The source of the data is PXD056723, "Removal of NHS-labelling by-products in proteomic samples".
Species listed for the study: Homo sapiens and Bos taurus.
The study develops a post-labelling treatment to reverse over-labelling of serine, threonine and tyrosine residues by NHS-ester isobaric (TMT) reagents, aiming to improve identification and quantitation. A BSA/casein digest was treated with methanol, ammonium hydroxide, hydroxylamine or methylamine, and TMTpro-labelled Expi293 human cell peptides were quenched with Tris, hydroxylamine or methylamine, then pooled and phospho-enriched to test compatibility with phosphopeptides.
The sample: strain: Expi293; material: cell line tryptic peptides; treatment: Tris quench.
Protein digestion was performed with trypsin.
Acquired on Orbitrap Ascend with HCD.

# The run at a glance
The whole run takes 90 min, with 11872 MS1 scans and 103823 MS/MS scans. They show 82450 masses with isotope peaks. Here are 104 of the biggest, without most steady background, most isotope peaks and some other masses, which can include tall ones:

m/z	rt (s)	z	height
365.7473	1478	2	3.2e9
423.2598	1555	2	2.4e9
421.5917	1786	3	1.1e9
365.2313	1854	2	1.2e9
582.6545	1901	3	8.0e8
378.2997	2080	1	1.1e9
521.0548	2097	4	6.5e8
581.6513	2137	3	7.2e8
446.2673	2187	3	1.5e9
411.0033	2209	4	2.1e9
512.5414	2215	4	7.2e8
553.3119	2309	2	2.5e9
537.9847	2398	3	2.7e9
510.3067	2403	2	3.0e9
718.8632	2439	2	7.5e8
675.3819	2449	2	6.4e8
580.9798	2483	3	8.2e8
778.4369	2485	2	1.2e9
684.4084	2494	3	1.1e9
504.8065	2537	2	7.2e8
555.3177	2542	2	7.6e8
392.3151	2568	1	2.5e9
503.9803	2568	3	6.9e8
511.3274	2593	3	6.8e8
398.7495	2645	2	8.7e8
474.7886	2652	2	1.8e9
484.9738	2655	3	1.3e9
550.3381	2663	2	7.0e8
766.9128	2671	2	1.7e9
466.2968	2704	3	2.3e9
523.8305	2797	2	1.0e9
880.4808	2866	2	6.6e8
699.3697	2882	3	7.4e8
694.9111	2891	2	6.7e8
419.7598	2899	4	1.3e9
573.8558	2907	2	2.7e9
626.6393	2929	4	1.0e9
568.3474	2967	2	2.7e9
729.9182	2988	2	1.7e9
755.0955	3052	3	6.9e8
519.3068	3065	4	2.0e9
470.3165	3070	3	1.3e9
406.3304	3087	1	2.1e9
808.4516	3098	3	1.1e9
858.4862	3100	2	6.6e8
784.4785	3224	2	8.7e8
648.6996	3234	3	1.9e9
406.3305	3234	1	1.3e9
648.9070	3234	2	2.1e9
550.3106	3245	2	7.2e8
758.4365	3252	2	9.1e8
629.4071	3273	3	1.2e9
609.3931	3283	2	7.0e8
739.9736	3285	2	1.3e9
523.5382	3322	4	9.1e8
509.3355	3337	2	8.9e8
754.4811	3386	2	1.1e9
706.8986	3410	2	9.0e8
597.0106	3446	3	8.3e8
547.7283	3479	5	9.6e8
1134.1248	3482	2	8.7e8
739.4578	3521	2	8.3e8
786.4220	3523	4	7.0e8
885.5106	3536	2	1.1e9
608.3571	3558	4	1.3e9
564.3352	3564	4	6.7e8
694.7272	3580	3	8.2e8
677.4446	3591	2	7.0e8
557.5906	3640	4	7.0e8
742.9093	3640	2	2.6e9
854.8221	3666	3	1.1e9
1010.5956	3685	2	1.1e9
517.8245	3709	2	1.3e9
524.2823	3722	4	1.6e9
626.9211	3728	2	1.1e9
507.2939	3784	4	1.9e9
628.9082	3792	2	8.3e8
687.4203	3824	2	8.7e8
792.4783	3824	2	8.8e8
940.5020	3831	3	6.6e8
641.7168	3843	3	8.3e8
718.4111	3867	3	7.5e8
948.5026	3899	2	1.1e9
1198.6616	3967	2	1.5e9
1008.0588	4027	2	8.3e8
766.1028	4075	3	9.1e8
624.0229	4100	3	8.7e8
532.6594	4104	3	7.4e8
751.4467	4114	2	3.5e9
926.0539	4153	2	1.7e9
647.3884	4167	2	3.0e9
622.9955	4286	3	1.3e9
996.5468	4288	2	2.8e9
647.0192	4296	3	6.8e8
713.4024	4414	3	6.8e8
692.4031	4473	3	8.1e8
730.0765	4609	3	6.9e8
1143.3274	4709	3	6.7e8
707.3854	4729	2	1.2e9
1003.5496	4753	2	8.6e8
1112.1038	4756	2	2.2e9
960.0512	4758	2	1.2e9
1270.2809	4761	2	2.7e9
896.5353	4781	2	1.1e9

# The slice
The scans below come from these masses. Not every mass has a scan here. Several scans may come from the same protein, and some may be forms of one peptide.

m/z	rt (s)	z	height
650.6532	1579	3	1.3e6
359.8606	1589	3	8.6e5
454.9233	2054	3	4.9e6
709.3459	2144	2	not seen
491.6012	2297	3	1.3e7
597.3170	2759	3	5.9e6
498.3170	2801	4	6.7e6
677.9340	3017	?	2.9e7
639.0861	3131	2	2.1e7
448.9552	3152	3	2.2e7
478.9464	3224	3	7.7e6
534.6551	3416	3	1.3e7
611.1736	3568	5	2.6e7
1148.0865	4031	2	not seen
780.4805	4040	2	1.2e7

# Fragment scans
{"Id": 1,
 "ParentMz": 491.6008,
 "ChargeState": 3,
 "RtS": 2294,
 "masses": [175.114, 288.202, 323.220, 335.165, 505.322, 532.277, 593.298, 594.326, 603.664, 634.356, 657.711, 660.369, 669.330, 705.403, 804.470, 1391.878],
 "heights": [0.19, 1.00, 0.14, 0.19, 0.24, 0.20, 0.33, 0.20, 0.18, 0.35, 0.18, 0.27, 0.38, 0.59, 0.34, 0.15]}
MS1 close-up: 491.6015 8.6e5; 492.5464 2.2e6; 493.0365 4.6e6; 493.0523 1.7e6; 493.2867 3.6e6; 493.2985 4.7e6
Peak assignments: 175.11 = y1 +R, 288.20 = y2 +I, 532.28 = y4 +ED, 669.33 = y5 +H, 335.17 = y5^2, 505.32 = b2 +(tmtpro)-SI, 634.36 = b3 +E, 705.40 = b4 +A, 804.47 = b5 +V, 593.30 = b8^2 +HED
Top hit: (tmtpro)-SIEAVHEDIR (almost certain)
Source protein: Thymidylate kinase (DTYMK, P23919)

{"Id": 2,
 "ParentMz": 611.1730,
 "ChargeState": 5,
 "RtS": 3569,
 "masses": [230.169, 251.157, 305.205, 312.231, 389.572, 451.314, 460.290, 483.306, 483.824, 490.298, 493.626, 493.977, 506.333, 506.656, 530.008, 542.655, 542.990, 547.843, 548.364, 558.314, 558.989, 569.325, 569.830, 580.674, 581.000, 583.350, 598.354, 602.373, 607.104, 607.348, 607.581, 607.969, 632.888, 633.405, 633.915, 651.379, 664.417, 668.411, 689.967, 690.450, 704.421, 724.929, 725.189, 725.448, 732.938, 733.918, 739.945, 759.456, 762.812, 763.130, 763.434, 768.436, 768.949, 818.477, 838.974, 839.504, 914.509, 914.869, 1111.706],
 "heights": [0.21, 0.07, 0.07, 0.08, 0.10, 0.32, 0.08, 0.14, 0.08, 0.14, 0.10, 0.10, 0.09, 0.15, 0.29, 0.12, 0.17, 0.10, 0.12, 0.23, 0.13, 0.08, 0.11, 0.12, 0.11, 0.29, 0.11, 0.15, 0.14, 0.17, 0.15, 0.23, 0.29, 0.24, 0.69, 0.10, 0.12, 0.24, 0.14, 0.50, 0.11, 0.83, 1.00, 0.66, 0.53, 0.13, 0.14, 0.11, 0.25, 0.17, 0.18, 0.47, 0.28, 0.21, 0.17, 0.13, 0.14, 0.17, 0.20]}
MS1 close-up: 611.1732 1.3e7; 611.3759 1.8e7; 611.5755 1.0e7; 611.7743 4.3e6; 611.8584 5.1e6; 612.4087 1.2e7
Peak assignments: 451.31 = y1 +K(tmtpro), 664.42 = y3 +NV, 633.92 = y6^2 +GK(tmtpro)L, 690.45 = y7^2 +L, 506.33 = y8^3 +H, 530.01 = y9^3 +A, 483.31 = b3^2 +(tmtpro)-K(tmtpro)LD, 547.84 = b4^2 +E, 583.35 = b5^2 +A, 632.89 = b6^2 +V, 668.41 = b7^2 +A, 732.94 = b8^2 +E, 768.44 = b9^2 +A, 558.31 = b10^3 +H, 759.46 = b9-H2O^2, 607.58 = precursor-H2O^5
Top hit: (tmtpro)-K(tmtpro)LDEAVAEAHLGK(tmtpro)LNVK(tmtpro) (almost certain)
Source protein: Adenosylhomocysteinase (AHCY, P23526)

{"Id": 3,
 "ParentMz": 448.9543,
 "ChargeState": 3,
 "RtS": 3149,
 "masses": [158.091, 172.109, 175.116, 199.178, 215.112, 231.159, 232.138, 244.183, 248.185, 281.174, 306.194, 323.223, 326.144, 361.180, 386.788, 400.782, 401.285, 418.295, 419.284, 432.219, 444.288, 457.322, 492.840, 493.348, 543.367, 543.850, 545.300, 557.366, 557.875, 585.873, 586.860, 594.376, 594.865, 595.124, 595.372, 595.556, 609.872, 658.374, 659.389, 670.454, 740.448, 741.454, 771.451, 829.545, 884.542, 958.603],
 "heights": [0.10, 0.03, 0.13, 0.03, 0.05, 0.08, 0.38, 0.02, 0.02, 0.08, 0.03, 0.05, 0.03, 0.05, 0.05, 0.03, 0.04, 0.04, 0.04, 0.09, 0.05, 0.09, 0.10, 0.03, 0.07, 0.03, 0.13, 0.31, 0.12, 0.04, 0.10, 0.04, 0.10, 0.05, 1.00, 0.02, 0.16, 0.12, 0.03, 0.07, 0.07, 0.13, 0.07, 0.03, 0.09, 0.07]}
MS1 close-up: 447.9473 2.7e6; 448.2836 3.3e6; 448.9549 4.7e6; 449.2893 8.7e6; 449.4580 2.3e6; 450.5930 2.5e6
Peak assignments: 175.12 = y1 +R, 232.14 = y2 +G, 361.18 = y3 +E, 432.22 = y4 +A, 545.30 = y5 +L, 658.37 = y6 +L, 771.45 = y7 +I, 884.54 = y8 +I, 231.16 = b1^2 +(tmtpro)-R, 400.78 = b4^2 +IIL, 457.32 = b5^2 +L, 492.84 = b6^2 +A, 557.37 = b7^2 +E, 585.87 = b8^2 +G, 158.09 = y1-NH3, 215.11 = y2-NH3, 670.45 = b3-NH3
Top hit: (tmtpro)-RIILLAEGR (almost certain)
Source protein: Adenosylhomocysteinase (AHCY, P23526) (or a close relative)

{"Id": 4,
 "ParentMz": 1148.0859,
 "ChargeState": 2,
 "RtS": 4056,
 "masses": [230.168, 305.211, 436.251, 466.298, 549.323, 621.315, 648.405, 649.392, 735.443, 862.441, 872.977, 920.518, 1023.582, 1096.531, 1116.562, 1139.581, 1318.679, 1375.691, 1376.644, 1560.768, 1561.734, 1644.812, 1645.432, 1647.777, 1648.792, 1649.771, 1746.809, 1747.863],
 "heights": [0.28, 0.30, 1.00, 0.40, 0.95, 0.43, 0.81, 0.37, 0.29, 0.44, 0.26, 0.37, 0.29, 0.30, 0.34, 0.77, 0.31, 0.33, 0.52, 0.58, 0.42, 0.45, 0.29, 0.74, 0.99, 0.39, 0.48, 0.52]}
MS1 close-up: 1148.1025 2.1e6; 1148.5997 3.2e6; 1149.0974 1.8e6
Peak assignments: 549.32 = y5, 862.44 = y8 +NAQ, 1318.68 = y12, 1375.69 = y13 +G, 1560.77 = y15 +GQ, 1647.78 = y16 +S, 436.25 = b1 +(tmtpro)-M, 648.41 = b3 +LV, 735.44 = b4 +S, 920.52 = b6 +GQ, 1139.58 = precursor-NH3^2, 1648.79 = y16 iso1
Top hit: (tmtpro)-MLVSGQGPVMENAQGLGFR (highly likely)
Source protein: Haloacid dehalogenase-like hydrolase domain-containing 5 (HDHD5, Q9BXW7)

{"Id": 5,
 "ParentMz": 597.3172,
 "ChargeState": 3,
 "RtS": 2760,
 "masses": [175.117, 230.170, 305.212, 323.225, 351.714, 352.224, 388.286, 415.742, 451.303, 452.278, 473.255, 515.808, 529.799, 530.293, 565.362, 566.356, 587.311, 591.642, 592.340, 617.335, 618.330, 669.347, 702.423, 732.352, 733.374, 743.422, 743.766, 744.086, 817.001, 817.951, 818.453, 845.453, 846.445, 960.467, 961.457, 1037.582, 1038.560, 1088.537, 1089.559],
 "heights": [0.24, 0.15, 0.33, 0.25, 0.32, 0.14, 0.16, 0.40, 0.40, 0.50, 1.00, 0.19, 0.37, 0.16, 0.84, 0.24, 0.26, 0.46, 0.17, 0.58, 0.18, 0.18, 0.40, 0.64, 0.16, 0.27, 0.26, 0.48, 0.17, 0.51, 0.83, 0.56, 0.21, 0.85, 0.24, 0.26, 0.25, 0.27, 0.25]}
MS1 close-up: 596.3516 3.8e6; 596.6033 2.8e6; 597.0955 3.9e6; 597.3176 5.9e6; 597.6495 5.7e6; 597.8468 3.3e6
Peak assignments: 175.12 = y1 +R, 530.29 = y5, 617.34 = y6 +S, 732.35 = y7 +D, 845.45 = y8 +I, 960.47 = y9 +D, 1088.54 = y10 +Q, 452.28 = b1 +(tmtpro)-F, 565.36 = b2 +L, 702.42 = b3 +H, 351.71 = b3^2, 415.74 = b4^2 +Q, 473.26 = b5^2 +D, 529.80 = b6^2 +I, 587.31 = b7^2 +D, 591.64 = precursor-NH3^3, 305.21 = whole tag
Top hit: (tmtpro)-FLHQDIDSGQGIR (almost certain)
Source protein: Cation-independent mannose-6-phosphate receptor (IGF2R, P11717)

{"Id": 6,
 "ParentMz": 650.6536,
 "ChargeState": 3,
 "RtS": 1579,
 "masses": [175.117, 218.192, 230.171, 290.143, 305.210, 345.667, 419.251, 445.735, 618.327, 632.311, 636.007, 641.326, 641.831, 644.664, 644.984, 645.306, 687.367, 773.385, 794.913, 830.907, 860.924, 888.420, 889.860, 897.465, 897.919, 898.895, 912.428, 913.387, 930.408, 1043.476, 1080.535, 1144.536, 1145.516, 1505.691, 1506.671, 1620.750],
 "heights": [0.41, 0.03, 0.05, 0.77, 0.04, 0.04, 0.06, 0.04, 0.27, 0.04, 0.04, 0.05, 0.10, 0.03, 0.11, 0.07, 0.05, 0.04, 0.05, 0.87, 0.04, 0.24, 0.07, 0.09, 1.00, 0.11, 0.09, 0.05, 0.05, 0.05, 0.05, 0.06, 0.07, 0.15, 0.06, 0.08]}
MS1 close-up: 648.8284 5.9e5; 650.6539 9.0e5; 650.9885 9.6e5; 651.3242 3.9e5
Peak assignments: 175.12 = y1 +R, 290.14 = y2 +D, 419.25 = b1 +(tmtpro)-N, 773.39 = b11^2, 830.91 = b12^2 +D, 888.42 = b13^2 +D, 1043.48 = y8-NH3, 687.37 = b4-H2O, 644.98 = precursor-NH3^3, 305.21 = whole tag
Top hit: (tmtpro)-NAQSNALQEREDDR (highly likely)
Source protein: Cation-independent mannose-6-phosphate receptor (IGF2R, P11717)

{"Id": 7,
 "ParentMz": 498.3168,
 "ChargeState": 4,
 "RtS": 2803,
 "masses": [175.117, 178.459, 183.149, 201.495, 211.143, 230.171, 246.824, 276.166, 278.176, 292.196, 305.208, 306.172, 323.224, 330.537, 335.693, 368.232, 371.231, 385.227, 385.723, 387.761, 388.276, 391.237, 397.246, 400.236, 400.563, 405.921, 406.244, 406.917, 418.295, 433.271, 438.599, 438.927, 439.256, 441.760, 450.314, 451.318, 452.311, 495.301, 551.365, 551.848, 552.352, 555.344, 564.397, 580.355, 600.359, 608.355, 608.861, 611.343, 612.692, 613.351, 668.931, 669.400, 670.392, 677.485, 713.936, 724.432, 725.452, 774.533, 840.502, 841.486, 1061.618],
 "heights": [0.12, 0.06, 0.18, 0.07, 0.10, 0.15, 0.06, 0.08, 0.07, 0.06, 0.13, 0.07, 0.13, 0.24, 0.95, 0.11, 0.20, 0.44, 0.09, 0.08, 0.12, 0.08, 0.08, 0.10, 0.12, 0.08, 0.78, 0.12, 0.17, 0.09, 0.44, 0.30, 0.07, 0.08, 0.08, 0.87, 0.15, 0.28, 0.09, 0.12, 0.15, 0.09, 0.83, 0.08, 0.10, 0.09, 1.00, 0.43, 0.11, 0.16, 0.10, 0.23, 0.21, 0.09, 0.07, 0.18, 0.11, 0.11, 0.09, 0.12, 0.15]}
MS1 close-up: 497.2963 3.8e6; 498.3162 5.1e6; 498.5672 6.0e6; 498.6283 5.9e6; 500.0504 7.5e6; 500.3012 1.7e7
Peak assignments: 451.32 = y1 +K(tmtpro), 564.40 = y2 +I, 677.49 = y3 +L, 774.53 = y4 +P, 292.20 = b2^3 +(tmtpro)-K(tmtpro)H, 495.30 = b3^2 +D, 330.54 = b3^3, 551.85 = b4^2 +L, 368.23 = b4^3, 608.86 = b5^2 +N, 406.24 = b5^3, 438.60 = b6^3 +P, 713.94 = b7^2 +L, 600.36 = b5-NH3^2, 183.15 = internal PL-CO, 211.14 = internal PL, 552.35 = b4^2 iso1
Top hit: (tmtpro)-K(tmtpro)HDLNPLIK(tmtpro) (almost certain)
Source protein: Cation-independent mannose-6-phosphate receptor (IGF2R, P11717)

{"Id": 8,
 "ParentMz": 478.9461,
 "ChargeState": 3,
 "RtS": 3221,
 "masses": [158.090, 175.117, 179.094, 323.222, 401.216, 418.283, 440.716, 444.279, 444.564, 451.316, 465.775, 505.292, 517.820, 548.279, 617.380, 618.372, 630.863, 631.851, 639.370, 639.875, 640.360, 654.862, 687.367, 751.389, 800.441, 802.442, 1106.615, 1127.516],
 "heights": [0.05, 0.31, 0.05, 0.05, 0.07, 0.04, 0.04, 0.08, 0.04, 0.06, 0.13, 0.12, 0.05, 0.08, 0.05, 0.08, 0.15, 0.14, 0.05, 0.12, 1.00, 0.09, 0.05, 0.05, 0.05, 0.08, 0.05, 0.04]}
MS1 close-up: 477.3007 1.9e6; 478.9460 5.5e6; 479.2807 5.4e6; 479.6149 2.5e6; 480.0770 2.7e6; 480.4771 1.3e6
Peak assignments: 175.12 = y1 +R, 401.22 = y3 +PE, 548.28 = y4 +F, 465.78 = y7^2 +LLR, 505.29 = b2 +(tmtpro)-AE, 618.37 = b3 +L, 444.28 = b5^2 +LR, 517.82 = b6^2 +F, 630.86 = b8^2 +PE, 158.09 = y1-NH3, 687.37 = y5-NH3, 800.44 = y6-NH3
Top hit: (tmtpro)-AELLRFPER (almost certain)
Source protein: Thymidylate kinase (DTYMK, P23919)

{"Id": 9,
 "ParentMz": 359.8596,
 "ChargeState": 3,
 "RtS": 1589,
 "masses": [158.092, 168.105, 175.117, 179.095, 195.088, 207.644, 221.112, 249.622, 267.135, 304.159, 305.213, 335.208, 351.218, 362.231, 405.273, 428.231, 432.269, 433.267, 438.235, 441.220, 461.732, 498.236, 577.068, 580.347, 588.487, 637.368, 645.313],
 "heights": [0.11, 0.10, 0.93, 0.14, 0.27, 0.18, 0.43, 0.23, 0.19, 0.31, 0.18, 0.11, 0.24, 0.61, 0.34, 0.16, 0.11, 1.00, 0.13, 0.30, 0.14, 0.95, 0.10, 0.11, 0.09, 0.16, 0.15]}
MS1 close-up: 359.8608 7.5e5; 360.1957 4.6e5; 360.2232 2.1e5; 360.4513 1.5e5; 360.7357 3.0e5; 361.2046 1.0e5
Peak assignments: 175.12 = y1 +R, 304.16 = y2 +E, 441.22 = y3 +H, 221.11 = y3^2, 498.24 = y4 +G, 249.62 = y4^2, 645.31 = y5 +F, 362.23 = b1 +(tmtpro)-G, 433.27 = b2 +A, 580.35 = b3 +F, 637.37 = b4 +G, 158.09 = y1-NH3, 405.27 = a2, 195.09 = internal GH, 305.21 = whole tag
Top hit: (tmtpro)-GAFGHER (almost certain)
Source protein: Thymidylate kinase (DTYMK, P23919)

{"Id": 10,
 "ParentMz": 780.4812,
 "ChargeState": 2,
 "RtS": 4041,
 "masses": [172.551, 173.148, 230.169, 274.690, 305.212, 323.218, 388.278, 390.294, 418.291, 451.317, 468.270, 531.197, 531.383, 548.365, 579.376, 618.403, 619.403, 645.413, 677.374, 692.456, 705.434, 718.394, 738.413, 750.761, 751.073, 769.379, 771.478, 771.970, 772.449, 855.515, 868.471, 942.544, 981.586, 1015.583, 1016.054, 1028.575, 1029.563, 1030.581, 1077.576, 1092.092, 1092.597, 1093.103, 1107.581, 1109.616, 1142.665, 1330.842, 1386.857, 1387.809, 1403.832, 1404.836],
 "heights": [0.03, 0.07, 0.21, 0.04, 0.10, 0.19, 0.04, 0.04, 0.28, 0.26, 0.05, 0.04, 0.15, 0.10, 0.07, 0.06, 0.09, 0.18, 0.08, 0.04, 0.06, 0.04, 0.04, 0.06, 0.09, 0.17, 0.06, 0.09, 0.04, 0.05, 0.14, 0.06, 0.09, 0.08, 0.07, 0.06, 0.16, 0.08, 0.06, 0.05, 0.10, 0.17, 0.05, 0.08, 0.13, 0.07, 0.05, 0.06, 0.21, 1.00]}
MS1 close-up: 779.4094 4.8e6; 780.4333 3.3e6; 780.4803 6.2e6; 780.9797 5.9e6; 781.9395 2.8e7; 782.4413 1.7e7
Peak assignments: 451.32 = y1 +K(tmtpro), 579.38 = y2 +Q, 692.46 = y3 +L, 855.52 = y4 +Y, 942.54 = y5 +S, 1029.56 = y6 +S, 1142.67 = y7 +L, 418.29 = b1 +(tmtpro)-L, 531.38 = b2 +L, 618.40 = b3 +S, 705.43 = b4 +S, 981.59 = b6 +YL, 1092.60 = b7-NH3, 390.29 = a1, 771.48 = precursor-H2O^2, 771.97 = precursor-NH3^2, 305.21 = whole tag
Top hit: (tmtpro)-LLSSYLQK(tmtpro) (almost certain)
Source protein: Thymidylate kinase (DTYMK, P23919)

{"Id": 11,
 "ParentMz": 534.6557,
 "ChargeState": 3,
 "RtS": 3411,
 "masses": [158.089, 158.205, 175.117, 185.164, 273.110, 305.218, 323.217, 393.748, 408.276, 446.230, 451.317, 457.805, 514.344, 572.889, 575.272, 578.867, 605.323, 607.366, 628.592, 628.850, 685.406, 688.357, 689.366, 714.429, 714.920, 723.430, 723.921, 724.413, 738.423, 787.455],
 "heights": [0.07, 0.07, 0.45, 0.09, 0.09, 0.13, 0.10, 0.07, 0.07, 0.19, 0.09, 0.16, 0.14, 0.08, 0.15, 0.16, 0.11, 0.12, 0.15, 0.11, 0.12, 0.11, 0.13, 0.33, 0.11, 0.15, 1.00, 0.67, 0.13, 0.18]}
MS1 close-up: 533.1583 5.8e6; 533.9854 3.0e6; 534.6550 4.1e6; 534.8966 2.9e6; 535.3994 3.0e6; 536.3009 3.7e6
Peak assignments: 175.12 = y1 +R, 446.23 = y4 +GVD, 575.27 = y5 +E, 688.36 = y6 +L, 408.28 = b5^2, 457.81 = b6^2 +V, 514.34 = b7^2 +L, 578.87 = b8^2 +E, 607.37 = b9^2 +G, 714.43 = b11^2 +VD, 158.09 = y1-NH3
Top hit: (tmtpro)-RGALIVLEGVDR (highly likely)
Source protein: Thymidylate kinase (DTYMK, P23919)

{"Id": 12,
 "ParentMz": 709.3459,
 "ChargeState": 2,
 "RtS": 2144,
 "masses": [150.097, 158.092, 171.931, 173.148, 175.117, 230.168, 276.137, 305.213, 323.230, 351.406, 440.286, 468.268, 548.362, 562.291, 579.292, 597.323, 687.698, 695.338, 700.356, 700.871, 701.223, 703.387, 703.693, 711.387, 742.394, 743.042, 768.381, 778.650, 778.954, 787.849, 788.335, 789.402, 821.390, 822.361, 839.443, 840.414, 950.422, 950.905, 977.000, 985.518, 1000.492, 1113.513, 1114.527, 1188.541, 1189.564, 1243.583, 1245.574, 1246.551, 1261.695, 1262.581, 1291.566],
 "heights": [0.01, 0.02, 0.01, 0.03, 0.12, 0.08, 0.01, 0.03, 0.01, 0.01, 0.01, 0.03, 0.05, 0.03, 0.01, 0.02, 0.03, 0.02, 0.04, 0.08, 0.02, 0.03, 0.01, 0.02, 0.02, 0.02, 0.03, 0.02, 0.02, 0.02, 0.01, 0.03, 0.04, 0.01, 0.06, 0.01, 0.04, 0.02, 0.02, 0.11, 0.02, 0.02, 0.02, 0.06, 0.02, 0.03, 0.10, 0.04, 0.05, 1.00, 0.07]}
Peak assignments: 175.12 = y1 +R, 579.29 = y4 +FQE, 821.39 = y7 +NGA, 950.42 = y8 +E, 468.27 = b1 +(tmtpro)-Y, 597.32 = b2 +E, 768.38 = b4 +NG, 1114.53 = b7 +AFQ, 1243.58 = b8 +E, 158.09 = y1-NH3, 440.29 = a1, 700.36 = precursor-H2O^2, 305.21 = whole tag
Top hit: (tmtpro)-YENGAFQER (highly likely)
Source protein: Thymidylate kinase (DTYMK, P23919)

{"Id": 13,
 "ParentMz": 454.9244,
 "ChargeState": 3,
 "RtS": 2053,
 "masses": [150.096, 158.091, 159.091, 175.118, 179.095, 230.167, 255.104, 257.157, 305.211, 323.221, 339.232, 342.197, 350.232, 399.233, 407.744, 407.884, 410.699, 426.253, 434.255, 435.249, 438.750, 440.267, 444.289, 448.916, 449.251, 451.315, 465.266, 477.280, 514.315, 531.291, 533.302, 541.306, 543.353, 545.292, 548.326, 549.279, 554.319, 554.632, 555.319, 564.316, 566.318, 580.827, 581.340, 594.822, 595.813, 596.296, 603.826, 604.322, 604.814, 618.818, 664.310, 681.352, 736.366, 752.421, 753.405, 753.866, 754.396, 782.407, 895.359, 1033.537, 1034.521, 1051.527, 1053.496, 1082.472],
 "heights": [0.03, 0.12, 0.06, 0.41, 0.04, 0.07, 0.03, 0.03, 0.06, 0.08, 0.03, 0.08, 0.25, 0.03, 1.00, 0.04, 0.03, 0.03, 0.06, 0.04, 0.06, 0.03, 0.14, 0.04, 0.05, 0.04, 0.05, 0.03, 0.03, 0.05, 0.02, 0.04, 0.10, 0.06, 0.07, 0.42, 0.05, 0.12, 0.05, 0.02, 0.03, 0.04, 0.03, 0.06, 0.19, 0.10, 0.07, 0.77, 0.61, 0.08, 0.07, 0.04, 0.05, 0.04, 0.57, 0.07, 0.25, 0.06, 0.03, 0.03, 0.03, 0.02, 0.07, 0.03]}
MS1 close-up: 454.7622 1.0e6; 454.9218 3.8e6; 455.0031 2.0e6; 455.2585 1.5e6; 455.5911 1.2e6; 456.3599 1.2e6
Peak assignments: 175.12 = y1 +R, 444.29 = y4 +GLV, 543.35 = y5 +V, 350.23 = y6^2 +R, 407.74 = y7^2 +D, 434.26 = b1 +(tmtpro)-E, 549.28 = b2 +D, 664.31 = b3 +D, 545.29 = b7^2, 594.82 = b8^2 +V, 158.09 = y1-NH3, 257.16 = y2-NH3, 399.23 = y7-NH3^2, 448.92 = precursor-H2O^3, 449.25 = precursor-NH3^3, 305.21 = whole tag
Top hit: (tmtpro)-EDDRVGLVR (almost certain)
Source protein: Cation-independent mannose-6-phosphate receptor (IGF2R, P11717)

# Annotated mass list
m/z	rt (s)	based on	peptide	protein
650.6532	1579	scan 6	(tmtpro)-NAQSNALQEREDDR	IGF2R
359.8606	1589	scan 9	(tmtpro)-GAFGHER	DTYMK
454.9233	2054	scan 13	(tmtpro)-EDDRVGLVR	IGF2R
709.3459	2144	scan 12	(tmtpro)-YENGAFQER	DTYMK
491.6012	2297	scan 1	(tmtpro)-SIEAVHEDIR	DTYMK
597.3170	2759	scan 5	(tmtpro)-FLHQDIDSGQGIR	IGF2R
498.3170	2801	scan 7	(tmtpro)-K(tmtpro)HDLNPLIK(tmtpro)	IGF2R
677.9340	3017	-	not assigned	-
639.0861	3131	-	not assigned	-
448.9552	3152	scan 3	(tmtpro)-RIILLAEGR	AHCY (or a close relative)
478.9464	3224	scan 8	(tmtpro)-AELLRFPER	DTYMK
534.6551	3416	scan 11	(tmtpro)-RGALIVLEGVDR	DTYMK
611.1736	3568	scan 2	(tmtpro)-K(tmtpro)LDEAVAEAHLGK(tmtpro)LNVK(tmtpro)	AHCY
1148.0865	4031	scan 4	(tmtpro)-MLVSGQGPVMENAQGLGFR	HDHD5
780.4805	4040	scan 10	(tmtpro)-LLSSYLQK(tmtpro)	DTYMK

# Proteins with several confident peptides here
- Scans 1, 8, 9, 10, 11 and 12: 6 peptides of Thymidylate kinase (DTYMK, P23919). These scans cover residues 5-16, 37-45, 52-59, 144-159 and 183-192 of its 212 residues.
- Scans 2 and 3: 2 peptides of Adenosylhomocysteinase (AHCY, P23526). These scans cover residues 335-343 and 389-405 of its 432 residues. 1 of the peptides could also come from a close relative.
- Scans 5, 6, 7 and 13: 4 peptides of Cation-independent mannose-6-phosphate receptor (IGF2R, P11717). These scans cover residues 183-191, 1053-1065 and 2437-2455 of its 2491 residues.